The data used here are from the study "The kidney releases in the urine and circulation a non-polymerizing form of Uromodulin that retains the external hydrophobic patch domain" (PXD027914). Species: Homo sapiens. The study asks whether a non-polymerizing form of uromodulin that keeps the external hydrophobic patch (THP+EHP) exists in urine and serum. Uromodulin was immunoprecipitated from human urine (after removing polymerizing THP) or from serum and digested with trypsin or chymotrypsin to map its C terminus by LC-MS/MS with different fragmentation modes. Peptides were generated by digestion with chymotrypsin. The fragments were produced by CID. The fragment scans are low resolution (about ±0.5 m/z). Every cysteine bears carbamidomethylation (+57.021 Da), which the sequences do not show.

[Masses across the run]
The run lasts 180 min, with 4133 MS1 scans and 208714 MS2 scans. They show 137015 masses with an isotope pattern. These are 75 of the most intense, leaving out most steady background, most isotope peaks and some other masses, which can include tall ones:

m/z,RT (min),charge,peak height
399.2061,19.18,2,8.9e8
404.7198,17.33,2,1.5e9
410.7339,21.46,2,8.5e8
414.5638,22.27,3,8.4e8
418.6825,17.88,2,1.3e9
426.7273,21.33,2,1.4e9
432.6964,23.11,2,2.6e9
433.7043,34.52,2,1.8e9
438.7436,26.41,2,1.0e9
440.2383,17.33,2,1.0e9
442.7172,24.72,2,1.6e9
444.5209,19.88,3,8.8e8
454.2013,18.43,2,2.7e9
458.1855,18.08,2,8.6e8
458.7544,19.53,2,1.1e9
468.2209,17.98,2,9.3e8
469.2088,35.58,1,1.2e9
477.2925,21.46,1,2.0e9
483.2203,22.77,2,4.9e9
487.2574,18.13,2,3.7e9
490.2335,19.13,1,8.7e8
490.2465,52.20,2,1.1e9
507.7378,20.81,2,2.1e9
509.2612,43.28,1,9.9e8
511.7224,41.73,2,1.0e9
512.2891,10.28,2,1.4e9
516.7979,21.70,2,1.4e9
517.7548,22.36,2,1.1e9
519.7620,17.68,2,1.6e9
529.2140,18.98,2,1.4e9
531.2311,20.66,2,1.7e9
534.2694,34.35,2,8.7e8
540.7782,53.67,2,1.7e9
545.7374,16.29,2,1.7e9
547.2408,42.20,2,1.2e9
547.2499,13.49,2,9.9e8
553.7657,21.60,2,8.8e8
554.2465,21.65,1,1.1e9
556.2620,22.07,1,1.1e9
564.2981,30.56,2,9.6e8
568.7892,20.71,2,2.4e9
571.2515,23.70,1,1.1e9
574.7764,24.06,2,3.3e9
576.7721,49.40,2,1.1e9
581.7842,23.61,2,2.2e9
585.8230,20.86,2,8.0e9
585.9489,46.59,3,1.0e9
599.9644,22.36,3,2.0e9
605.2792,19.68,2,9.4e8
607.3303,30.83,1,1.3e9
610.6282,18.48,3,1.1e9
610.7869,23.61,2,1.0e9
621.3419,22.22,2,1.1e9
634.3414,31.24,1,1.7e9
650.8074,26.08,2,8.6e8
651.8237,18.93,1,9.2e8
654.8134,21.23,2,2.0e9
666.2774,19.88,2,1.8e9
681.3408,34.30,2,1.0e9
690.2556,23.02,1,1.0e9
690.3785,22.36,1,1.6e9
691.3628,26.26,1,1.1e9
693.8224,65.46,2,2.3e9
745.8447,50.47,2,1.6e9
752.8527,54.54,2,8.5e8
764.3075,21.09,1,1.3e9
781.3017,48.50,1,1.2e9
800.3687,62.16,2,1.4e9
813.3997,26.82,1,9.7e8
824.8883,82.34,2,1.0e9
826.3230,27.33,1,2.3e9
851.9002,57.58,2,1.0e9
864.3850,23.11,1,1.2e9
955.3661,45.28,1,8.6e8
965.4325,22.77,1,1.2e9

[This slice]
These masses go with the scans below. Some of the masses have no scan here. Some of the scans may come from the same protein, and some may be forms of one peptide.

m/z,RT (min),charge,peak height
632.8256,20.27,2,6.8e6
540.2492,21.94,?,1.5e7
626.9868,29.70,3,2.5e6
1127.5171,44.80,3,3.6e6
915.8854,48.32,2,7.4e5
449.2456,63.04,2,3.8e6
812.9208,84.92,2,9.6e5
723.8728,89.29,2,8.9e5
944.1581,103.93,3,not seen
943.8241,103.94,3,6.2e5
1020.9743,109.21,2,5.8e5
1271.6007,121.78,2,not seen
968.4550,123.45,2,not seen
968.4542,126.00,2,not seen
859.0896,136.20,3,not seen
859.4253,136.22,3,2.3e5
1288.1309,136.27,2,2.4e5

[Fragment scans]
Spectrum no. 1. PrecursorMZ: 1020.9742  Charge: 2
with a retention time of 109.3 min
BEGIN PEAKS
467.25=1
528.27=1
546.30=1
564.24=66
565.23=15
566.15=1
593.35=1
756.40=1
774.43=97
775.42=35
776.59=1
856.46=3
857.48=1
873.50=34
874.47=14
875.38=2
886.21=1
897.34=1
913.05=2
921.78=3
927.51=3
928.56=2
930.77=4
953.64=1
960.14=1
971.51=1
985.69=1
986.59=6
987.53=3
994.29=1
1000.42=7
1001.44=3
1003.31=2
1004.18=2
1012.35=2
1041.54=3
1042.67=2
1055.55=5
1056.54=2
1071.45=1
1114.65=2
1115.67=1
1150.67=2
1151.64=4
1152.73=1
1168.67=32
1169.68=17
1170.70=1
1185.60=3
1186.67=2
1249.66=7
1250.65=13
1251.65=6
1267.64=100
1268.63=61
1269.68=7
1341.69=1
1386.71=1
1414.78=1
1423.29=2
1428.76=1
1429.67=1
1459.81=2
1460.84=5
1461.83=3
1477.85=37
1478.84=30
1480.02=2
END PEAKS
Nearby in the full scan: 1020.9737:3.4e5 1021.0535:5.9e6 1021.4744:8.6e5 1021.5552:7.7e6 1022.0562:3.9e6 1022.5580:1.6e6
Candidate peptides:
#1 VTVLDVNDNAPTFEQSEY, probability 90%
Source protein: Protocadherin alpha-6 (PCDHA6, Q9UN73) (or a close relative)
What each peak is: y(8)+ 1000.42, y(10)+ +NA 1185.60, b(8)+ 856.46, b(10)+ +NA 1041.54, b(8)+ isotope 857.48, y(8)+ isotope 1001.44, b(10)+ isotope 1042.67, y(10)+ isotope 1186.67

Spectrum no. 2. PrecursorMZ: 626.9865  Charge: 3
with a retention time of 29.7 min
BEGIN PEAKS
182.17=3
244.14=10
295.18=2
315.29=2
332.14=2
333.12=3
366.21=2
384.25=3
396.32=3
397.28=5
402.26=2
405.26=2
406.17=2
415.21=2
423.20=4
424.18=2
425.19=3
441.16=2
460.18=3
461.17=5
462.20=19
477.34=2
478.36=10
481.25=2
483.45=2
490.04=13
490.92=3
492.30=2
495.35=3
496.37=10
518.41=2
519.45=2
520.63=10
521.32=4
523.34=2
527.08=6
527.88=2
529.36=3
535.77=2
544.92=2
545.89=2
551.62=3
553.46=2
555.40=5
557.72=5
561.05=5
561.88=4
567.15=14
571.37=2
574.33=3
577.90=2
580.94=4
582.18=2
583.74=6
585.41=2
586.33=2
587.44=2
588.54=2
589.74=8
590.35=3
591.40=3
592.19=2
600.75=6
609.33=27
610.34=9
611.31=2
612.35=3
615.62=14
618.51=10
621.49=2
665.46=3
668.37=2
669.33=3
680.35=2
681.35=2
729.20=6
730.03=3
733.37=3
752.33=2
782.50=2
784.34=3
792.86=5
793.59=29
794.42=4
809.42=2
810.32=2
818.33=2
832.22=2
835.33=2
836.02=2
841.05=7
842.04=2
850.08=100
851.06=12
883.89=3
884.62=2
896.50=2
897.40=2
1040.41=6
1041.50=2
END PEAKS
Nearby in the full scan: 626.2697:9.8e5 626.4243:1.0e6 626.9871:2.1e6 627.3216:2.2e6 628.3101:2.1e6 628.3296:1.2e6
Candidate peptides:
#1 IPVKQADSGSSEEKQLY, probability 90%
Source protein: Osteopontin (SPP1, P10451)
What each peak is: y(1)+ +Y 182.17, y(2)+ +L 295.18, y(3)+ +Q 423.20, y(5)+ +EK 680.35, y(9)+ 1040.41, y(9)++ 520.63, a(6)+ 609.33, y(9)+ isotope 1041.50

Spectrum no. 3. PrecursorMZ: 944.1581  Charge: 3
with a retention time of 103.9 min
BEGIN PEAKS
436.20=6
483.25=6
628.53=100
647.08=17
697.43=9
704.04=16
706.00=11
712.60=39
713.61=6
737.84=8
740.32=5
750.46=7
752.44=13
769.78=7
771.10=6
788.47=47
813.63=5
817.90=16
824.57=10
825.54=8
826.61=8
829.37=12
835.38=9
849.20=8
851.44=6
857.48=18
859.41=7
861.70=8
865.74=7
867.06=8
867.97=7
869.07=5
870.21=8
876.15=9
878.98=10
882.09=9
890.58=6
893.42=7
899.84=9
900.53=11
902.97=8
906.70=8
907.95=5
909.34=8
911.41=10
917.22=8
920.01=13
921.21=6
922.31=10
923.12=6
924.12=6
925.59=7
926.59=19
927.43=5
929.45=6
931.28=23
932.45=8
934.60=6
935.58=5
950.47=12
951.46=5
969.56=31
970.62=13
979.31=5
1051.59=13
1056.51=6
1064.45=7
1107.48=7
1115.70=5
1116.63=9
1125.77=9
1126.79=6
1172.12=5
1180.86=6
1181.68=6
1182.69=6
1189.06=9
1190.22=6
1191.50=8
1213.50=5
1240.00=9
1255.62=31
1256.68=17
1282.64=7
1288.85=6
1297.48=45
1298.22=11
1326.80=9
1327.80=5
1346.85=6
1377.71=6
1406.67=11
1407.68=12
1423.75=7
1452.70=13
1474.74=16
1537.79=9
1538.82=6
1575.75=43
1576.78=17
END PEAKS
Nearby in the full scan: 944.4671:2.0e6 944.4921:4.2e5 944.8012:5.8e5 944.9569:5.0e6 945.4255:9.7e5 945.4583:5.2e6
Candidate peptides:
#1 HVDVEVRDINDNPPLFPVEEQRVL via the M+1 peak, probability 99%
Source protein: Protocadherin alpha-6 (PCDHA6, Q9UN73)
What each peak is: y(8)+ 969.56, y(9)+ +F 1116.63, y(11)+ +PL 1326.80, y(12)+ +P 1423.75, y(12)++ 712.60, y(13)+ +N 1537.79, y(19)++ 1125.77, y(21)++ +VE 1240.00, y(22)++ +D 1297.48, y(23)++ +V 1346.85, b(7)+ 835.38, b(8)+ +D 950.47, b(11)++ +IND 647.08, b(12)+ +N 1406.67, b(12)++ 704.04, b(13)++ +P 752.44, b(15)++ +PL 857.48, b(16)++ +F 931.28, y(8)+ isotope 970.62, y(11)+ isotope 1327.80, b(12)+ isotope 1407.68, y(13)+ isotope 1538.82

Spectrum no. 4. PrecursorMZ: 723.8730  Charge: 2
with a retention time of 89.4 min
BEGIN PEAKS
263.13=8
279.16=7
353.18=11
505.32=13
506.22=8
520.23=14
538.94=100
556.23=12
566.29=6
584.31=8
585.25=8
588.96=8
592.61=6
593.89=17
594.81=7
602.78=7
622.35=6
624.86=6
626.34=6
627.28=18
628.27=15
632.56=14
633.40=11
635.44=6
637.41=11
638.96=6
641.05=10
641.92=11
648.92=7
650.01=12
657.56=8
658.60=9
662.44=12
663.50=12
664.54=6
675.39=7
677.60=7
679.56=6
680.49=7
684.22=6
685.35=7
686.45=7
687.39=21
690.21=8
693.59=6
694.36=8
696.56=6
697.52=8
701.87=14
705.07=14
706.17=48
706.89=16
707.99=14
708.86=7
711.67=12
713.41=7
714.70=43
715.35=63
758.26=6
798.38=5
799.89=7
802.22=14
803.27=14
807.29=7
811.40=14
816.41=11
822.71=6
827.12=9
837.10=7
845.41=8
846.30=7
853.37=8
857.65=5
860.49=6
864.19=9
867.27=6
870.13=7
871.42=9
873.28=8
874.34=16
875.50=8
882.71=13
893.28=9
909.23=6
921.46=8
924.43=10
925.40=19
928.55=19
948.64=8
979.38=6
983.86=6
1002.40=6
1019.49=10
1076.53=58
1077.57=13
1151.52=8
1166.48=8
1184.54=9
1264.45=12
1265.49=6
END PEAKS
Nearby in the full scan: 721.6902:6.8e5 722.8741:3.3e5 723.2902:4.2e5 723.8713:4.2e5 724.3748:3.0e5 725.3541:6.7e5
Candidate peptides:
#1 ELQPPASSARFPF, probability 99%
Source protein: Protocadherin alpha-6 (PCDHA6, Q9UN73)
What each peak is: y(2)+ +PF 263.13, y(4)+ +RF 566.29, y(5)+ +A 637.41, y(7)+ +SS 811.40, y(9)+ +PA 979.38, y(10)+ +P 1076.53, y(10)++ 538.94, y(11)++ +Q 602.78, b(11)+ 1184.54, b(3)-H2O+ 353.18, b(10)-H2O+ 1019.49, b(11)-H2O+ 1166.48, precursor-H2O++ 715.35, y(10)+ isotope 1077.57

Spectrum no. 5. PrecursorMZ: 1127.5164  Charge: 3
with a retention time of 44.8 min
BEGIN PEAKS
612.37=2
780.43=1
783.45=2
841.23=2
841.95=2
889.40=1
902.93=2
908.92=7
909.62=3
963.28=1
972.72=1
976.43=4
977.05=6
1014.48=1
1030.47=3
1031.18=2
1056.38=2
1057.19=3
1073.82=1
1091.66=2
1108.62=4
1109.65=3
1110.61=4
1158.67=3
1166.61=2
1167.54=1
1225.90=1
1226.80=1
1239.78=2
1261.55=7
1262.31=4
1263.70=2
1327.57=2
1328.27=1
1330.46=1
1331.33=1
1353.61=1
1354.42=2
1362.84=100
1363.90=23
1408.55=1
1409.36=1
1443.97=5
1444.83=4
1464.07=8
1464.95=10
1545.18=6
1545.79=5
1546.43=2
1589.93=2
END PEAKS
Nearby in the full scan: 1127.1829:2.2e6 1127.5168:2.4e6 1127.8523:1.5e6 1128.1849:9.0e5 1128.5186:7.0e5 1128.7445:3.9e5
Candidate peptides: no confident match

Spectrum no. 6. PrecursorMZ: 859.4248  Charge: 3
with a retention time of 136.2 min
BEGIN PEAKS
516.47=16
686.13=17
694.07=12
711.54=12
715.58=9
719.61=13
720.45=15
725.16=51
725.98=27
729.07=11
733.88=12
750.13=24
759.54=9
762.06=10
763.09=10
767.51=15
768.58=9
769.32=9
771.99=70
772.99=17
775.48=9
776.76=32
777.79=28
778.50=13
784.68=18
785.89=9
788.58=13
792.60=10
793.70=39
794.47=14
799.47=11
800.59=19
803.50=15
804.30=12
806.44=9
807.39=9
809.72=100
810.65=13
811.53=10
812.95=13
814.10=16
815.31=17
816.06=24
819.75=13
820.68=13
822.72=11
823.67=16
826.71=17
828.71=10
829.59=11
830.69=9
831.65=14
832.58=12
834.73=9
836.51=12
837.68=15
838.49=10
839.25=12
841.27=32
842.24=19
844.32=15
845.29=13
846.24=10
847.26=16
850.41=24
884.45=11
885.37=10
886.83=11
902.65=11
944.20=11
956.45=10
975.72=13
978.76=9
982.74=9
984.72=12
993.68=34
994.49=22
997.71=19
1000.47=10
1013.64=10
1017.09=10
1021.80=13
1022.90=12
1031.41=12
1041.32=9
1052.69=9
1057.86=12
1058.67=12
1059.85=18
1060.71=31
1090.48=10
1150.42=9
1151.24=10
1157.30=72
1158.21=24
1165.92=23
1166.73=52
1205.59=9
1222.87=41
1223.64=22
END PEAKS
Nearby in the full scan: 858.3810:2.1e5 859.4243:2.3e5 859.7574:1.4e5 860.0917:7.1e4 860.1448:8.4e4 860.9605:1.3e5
Candidate peptides:
#1 ESRLPDSVFPLEGASDADVGSNSIL via the M+1 peak, probability 99%
Source protein: Protocadherin alpha-6 (PCDHA6, Q9UN73)
What each peak is: y(13)+ 1205.59, b(8)+ 884.45, b(9)+ +F 1031.41, b(12)++ +PLE 686.13, b(14)++ +GA 750.13, b(15)++ +S 793.70, b(18)++ +DAD 944.20, b(19)++ +V 993.68, b(24)++ 1222.87, b(23)-H2O++ 1157.30

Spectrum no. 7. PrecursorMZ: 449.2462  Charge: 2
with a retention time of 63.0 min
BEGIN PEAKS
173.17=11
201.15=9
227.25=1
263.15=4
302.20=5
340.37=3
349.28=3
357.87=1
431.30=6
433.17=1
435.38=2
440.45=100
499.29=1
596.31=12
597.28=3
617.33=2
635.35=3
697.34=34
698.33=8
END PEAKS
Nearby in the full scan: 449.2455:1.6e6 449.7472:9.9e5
Candidate peptides:
#1 SLTPHVPF, probability 99%
Source protein: Protocadherin alpha-6 (PCDHA6, Q9UN73) (or a close relative)
What each peak is: y(2)+ +PF 263.15, y(5)+ +PHV 596.31, y(6)+ +T 697.34, y(6)++ 349.28, b(2)+ +SL 201.15, b(3)+ +T 302.20, b(6)+ +PHV 635.35, y(6)-H2O++ 340.37, b(6)-H2O+ 617.33, a(2)+ 173.17, precursor-H2O++ 440.45, y(5)+ isotope 597.28, y(6)+ isotope 698.33

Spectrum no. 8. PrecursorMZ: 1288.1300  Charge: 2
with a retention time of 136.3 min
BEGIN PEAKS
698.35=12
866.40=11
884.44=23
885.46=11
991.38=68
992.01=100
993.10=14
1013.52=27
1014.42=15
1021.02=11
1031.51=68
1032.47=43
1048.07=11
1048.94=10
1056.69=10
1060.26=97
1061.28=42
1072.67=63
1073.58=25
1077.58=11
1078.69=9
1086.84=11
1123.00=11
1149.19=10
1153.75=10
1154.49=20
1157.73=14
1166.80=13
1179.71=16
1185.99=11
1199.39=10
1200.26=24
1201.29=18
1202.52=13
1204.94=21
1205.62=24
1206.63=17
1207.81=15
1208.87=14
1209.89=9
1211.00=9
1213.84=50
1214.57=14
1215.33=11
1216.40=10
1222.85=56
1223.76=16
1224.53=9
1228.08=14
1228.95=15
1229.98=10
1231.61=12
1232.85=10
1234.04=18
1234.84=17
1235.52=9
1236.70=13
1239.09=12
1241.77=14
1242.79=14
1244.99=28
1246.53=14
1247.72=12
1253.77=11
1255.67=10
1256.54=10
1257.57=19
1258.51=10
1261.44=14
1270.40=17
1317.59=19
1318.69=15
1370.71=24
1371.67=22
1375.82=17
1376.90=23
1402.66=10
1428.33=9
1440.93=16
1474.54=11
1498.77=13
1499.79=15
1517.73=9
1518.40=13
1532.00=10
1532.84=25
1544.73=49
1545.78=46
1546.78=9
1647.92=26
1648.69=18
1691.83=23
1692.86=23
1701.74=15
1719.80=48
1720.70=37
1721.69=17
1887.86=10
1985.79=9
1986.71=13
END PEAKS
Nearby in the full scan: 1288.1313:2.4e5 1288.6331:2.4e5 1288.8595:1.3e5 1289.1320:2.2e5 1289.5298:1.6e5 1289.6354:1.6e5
Candidate peptides:
#1 ESRLPDSVFPLEGASDADVGSNSIL, probability 90%
Source protein: Protocadherin alpha-6 (PCDHA6, Q9UN73)
What each peak is: y(11)+ 1077.58, y(13)+ +GA 1205.62, y(16)+ +PLE 1544.73, y(17)+ +F 1691.83, b(6)+ 698.35, b(8)+ +SV 884.44, b(9)+ +F 1031.51, b(11)+ +PL 1241.77, b(12)+ +E 1370.71, b(14)+ +GA 1498.77, b(24)++ 1222.85, y(14)-NH3+ 1317.59, b(8)-H2O+ 866.40, b(9)-H2O+ 1013.52, b(8)+ isotope 885.46, b(9)+ isotope 1032.47, y(11)+ isotope 1078.69, y(13)+ isotope 1206.63, y(14)-NH3+ isotope 1318.69, b(12)+ isotope 1371.67, b(14)+ isotope 1499.79, y(16)+ isotope 1545.78, y(17)+ isotope 1692.86

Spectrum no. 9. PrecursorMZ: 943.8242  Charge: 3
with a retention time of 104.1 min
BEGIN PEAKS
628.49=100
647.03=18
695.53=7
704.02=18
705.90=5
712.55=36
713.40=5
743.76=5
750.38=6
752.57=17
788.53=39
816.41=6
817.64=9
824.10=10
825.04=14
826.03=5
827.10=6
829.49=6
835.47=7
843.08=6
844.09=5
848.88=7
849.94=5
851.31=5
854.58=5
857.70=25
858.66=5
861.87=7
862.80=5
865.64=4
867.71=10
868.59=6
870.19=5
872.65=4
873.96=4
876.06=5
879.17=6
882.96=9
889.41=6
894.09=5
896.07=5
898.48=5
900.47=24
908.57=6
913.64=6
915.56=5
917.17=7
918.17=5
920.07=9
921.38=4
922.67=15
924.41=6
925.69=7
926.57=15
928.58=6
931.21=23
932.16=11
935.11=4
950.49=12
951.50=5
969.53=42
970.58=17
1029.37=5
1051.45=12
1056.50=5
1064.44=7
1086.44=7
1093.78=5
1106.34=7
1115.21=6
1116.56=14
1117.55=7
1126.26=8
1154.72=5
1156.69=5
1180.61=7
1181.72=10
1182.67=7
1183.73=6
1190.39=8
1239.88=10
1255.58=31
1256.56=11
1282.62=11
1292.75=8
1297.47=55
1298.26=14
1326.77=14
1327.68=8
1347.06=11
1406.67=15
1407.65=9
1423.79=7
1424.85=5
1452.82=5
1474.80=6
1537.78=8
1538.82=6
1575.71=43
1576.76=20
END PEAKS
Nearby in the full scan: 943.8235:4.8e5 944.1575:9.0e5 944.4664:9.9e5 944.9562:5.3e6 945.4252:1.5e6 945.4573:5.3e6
Candidate peptides:
#1 HVDVEVRDINDNPPLFPVEEQRVL, probability 99%
Source protein: Protocadherin alpha-6 (PCDHA6, Q9UN73)
What each peak is: y(8)+ 969.53, y(9)+ +F 1116.56, y(11)+ +PL 1326.77, y(12)+ +P 1423.79, y(12)++ 712.55, y(13)+ +N 1537.78, y(20)++ 1190.39, y(21)++ +V 1239.88, y(22)++ +D 1297.47, y(23)++ +V 1347.06, b(7)+ 835.47, b(8)+ +D 950.49, b(11)+ +IND 1292.75, b(11)++ 647.03, b(12)+ +N 1406.67, b(12)++ 704.02, b(13)++ +P 752.57, b(15)++ +PL 857.70, b(16)++ +F 931.21, b(23)+++ 900.47, y(8)+ isotope 970.58, y(9)+ isotope 1117.55, y(11)+ isotope 1327.68, b(12)+ isotope 1407.65, y(12)+ isotope 1424.85, y(13)+ isotope 1538.82

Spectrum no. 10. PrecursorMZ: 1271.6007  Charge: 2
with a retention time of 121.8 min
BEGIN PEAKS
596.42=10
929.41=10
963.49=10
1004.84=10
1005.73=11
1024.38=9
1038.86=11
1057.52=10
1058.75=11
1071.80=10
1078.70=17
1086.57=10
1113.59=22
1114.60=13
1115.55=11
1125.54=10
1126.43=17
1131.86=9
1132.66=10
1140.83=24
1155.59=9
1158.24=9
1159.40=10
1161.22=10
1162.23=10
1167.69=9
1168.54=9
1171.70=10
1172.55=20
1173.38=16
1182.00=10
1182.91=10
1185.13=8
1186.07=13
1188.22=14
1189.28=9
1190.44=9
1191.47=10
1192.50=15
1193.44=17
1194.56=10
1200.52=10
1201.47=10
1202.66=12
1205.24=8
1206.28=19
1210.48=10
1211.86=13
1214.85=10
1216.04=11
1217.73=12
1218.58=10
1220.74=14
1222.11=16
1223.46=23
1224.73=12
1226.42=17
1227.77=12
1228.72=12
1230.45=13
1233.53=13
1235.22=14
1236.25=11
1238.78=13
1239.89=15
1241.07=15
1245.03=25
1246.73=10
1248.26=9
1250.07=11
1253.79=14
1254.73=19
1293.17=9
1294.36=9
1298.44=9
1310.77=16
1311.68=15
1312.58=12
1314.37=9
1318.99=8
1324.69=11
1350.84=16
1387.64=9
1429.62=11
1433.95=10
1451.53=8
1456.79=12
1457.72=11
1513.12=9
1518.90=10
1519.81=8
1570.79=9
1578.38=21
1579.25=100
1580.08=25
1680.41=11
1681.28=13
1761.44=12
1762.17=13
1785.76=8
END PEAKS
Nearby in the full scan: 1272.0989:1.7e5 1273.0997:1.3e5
Candidate peptides:
#1 ISVNDLDSGANGQVN[+0.9840]CSLTPHVPF, probability 85%
Source protein: Protocadherin alpha-6 (PCDHA6, Q9UN73)
What each peak is: y(5)+ 596.42, y(9)+ 1057.52, y(10)+ +N[+0.9840] 1172.55, y(13)+ +GQV 1456.79, y(14)+ +N 1570.79, y(17)+ +SGA 1785.76, y(22)++ 1171.70, b(11)+ 1086.57, b(12)-H2O+ 1125.54, b(12)-NH3+ 1126.43, y(10)+ isotope 1173.38, y(13)+ isotope 1457.72

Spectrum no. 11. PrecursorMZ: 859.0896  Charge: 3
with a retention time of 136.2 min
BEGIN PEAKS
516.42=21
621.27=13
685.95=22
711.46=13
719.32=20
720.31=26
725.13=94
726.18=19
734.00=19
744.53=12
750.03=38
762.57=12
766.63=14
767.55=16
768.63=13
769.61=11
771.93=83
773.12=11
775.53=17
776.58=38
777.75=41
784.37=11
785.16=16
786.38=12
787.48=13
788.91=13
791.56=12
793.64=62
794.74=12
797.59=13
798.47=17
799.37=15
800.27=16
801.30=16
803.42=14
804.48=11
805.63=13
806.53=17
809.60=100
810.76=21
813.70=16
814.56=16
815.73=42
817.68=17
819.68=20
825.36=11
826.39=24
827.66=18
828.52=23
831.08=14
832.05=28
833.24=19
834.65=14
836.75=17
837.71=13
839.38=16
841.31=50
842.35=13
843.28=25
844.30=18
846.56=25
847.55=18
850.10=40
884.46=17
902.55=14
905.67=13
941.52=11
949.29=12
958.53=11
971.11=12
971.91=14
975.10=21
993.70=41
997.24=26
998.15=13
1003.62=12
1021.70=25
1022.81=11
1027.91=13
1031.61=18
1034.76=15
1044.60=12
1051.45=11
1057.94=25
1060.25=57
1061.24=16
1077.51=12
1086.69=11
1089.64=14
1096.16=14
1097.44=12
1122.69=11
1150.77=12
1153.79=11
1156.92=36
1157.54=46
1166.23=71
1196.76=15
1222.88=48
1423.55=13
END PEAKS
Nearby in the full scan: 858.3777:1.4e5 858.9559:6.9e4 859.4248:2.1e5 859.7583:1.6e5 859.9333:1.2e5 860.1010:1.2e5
Same neutral mass as scan 8, at another charge and at about the same time. The peaks in common include scan 8's b(8)+, b(9)+, b(24)++ and y(11)+.
Candidate peptides:
#1 ESRLPDSVFPLEGASDADVGSNSIL, probability 99%
Source protein: Protocadherin alpha-6 (PCDHA6, Q9UN73)
What each peak is: y(11)+ 1077.51, b(8)+ 884.46, b(9)+ +F 1031.61, b(12)++ +PLE 685.95, b(14)++ +GA 750.03, b(15)++ +S 793.64, b(19)++ 993.70, b(22)++ +GSN 1122.69, b(23)++ +S 1166.23, b(24)++ +I 1222.88, b(9)++ or y(5)-NH3+ 516.42

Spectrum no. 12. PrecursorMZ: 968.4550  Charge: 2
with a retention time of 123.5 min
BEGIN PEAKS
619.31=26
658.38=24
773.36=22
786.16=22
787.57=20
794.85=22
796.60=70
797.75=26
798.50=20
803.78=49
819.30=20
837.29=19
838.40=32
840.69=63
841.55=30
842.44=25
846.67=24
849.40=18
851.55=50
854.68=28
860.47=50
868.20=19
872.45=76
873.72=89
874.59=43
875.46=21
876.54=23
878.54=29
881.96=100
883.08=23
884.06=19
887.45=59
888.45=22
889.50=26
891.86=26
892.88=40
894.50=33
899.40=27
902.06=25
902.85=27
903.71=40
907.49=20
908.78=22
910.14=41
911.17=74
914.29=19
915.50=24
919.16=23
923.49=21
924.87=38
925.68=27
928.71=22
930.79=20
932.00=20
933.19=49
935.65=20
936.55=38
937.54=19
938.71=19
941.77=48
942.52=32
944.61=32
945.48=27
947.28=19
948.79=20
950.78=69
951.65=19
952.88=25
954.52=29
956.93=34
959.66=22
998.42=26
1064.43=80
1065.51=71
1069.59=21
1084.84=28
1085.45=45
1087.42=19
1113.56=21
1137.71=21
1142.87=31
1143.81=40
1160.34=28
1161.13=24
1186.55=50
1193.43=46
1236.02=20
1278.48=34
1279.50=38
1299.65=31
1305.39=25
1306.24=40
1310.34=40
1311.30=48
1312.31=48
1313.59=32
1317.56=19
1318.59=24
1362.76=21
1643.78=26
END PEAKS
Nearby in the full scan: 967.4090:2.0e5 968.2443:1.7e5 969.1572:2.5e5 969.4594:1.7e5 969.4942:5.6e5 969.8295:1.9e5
Candidate peptides:
#1 VTCVVVDVSQDDPEVQF, probability 70%
What each peak is: y(5)+ 619.31, y(7)+ +DD 849.40, y(9)+ +SQ 1064.43, y(11)+ +DV 1278.48, b(6)+ 658.38, b(7)+ +D 773.36, b(8)+ +V 872.45, b(10)+ +SQ 1087.42, b(12)+ +DD 1317.56, b(10)-H2O+ 1069.59

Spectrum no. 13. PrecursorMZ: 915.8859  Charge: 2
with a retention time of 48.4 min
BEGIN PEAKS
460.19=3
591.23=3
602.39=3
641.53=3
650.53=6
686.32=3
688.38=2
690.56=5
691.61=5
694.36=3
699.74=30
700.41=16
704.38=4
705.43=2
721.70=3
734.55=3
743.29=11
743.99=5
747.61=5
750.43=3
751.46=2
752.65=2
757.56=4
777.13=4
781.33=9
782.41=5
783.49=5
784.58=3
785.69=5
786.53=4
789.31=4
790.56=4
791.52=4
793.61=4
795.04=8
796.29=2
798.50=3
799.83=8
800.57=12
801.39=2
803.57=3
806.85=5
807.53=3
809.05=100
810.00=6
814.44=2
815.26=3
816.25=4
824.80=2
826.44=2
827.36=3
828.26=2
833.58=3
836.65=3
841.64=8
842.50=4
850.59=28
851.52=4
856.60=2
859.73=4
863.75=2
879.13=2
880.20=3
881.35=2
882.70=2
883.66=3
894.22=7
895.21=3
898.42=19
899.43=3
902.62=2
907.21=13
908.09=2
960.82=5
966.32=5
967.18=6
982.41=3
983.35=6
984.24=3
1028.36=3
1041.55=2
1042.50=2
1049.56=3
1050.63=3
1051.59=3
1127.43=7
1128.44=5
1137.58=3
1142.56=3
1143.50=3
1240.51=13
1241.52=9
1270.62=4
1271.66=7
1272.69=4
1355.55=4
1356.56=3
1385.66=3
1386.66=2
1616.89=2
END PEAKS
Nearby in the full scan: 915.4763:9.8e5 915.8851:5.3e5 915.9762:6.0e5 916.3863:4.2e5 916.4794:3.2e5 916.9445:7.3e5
Candidate peptides:
#1 NDESNEHSDVIDSQEL, probability 99%
Source protein: Osteopontin (SPP1, P10451)
What each peak is: y(5)+ 591.23, y(6)+ +I 704.38, y(10)+ 1142.56, y(11)+ +E 1271.66, y(12)+ +N 1385.66, b(7)+ 826.44, b(9)+ +SD 1028.36, b(10)+ +V 1127.43, b(11)+ +I 1240.51, b(12)+ +D 1355.55, y(6)-H2O+ 686.32, b(7)-NH3+ 809.05, precursor-H2O++ 907.21, y(6)+ isotope 705.43, b(7)-NH3+ isotope 810.00, b(10)+ isotope 1128.44, b(11)+ isotope 1241.52, y(11)+ isotope 1272.69, b(12)+ isotope 1356.56, y(12)+ isotope 1386.66

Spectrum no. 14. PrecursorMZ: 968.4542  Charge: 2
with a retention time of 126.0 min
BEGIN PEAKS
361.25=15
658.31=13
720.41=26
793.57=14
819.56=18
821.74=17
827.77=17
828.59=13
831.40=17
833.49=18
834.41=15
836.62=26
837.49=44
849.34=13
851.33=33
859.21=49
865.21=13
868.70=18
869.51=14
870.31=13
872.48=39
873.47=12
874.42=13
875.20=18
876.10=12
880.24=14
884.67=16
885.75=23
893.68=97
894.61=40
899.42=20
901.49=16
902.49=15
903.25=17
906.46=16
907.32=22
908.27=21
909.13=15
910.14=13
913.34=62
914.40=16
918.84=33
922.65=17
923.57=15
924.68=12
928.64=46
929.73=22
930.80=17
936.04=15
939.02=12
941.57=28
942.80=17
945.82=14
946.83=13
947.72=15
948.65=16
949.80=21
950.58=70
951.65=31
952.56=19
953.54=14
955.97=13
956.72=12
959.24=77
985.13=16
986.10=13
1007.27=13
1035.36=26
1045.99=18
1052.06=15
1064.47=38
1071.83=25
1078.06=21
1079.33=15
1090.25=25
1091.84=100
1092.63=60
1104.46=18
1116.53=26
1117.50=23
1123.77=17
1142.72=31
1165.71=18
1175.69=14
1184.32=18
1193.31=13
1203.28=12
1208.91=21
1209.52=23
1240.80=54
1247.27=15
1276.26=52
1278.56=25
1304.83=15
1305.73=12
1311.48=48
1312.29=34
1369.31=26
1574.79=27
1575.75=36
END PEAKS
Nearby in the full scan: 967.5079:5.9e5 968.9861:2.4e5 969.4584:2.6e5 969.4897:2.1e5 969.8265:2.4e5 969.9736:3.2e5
Candidate peptides: none found

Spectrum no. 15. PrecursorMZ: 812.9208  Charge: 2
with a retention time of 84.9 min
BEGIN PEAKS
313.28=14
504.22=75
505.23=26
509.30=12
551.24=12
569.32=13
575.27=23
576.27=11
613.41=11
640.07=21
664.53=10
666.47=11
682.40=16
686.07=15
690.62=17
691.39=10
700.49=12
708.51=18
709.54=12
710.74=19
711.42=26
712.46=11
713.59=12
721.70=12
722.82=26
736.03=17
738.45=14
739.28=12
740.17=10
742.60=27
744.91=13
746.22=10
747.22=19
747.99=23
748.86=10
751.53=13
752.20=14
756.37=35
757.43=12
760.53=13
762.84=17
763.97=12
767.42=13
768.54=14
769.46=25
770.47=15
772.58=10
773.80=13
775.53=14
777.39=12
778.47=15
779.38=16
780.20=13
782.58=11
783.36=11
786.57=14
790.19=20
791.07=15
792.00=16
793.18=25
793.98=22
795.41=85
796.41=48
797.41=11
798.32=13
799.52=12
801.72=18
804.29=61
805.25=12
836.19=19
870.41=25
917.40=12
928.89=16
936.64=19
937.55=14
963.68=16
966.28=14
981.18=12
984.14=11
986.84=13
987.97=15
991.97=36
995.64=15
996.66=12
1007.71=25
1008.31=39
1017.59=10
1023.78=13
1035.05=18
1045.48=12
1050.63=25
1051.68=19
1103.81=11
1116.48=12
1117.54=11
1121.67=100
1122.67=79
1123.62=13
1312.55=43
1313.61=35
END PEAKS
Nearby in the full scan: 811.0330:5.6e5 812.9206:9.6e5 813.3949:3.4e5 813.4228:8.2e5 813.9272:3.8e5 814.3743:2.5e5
Candidate peptides:
#1 KAIPVAQDLNAPSDW, probability 99%
Source protein: Osteopontin (SPP1, P10451)
What each peak is: y(4)+ 504.22, y(5)+ +A 575.27, y(8)+ +DLN 917.40, y(9)+ +Q 1045.48, y(10)+ +A 1116.48, y(12)+ +PV 1312.55, b(3)+ +KAI 313.28, b(5)+ +PV 509.30, b(7)+ +AQ 708.51, b(9)+ +DL 936.64, b(10)+ +N 1050.63, b(11)+ +A 1121.67, precursor-H2O++ 804.29, y(4)+ isotope 505.23, y(5)+ isotope 576.27, b(10)+ isotope 1051.68, b(11)+ isotope 1122.67, y(12)+ isotope 1313.61

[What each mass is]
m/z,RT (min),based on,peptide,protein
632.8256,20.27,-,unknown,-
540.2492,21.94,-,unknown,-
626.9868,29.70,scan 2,IPVKQADSGSSEEKQLY,SPP1
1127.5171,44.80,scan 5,unknown,-
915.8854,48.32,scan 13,NDESNEHSDVIDSQEL,SPP1
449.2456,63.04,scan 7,SLTPHVPF,PCDHA6 (or a close relative)
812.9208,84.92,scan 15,KAIPVAQDLNAPSDW,SPP1
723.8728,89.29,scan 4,ELQPPASSARFPF,PCDHA6
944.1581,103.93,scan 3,HVDVEVRDINDNPPLFPVEEQRVL via the M+1 peak,PCDHA6
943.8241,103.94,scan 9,HVDVEVRDINDNPPLFPVEEQRVL,PCDHA6
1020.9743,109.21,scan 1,VTVLDVNDNAPTFEQSEY,PCDHA6 (or a close relative)
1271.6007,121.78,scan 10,ISVNDLDSGANGQVN[+0.9840]CSLTPHVPF,PCDHA6
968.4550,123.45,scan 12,VTCVVVDVSQDDPEVQF (uncertain),-
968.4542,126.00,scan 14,unknown,-
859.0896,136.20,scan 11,ESRLPDSVFPLEGASDADVGSNSIL,PCDHA6
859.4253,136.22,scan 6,ESRLPDSVFPLEGASDADVGSNSIL via the M+1 peak,PCDHA6
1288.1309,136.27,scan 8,ESRLPDSVFPLEGASDADVGSNSIL,PCDHA6

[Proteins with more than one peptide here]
- Scans 1, 3, 4, 6, 7, 8, 9, 10 and 11: 6 peptides of Protocadherin alpha-6 (PCDHA6, Q9UN73). These scans cover residues 118-141, 144-168, 230-247, 372-395 and 610-622 of its 950 residues. 2 of the peptides could also come from a close relative.
- Scans 2, 13 and 15: 3 peptides of Osteopontin (SPP1, P10451). These scans cover residues 17-33, 203-217 and 251-266 of its 314 residues.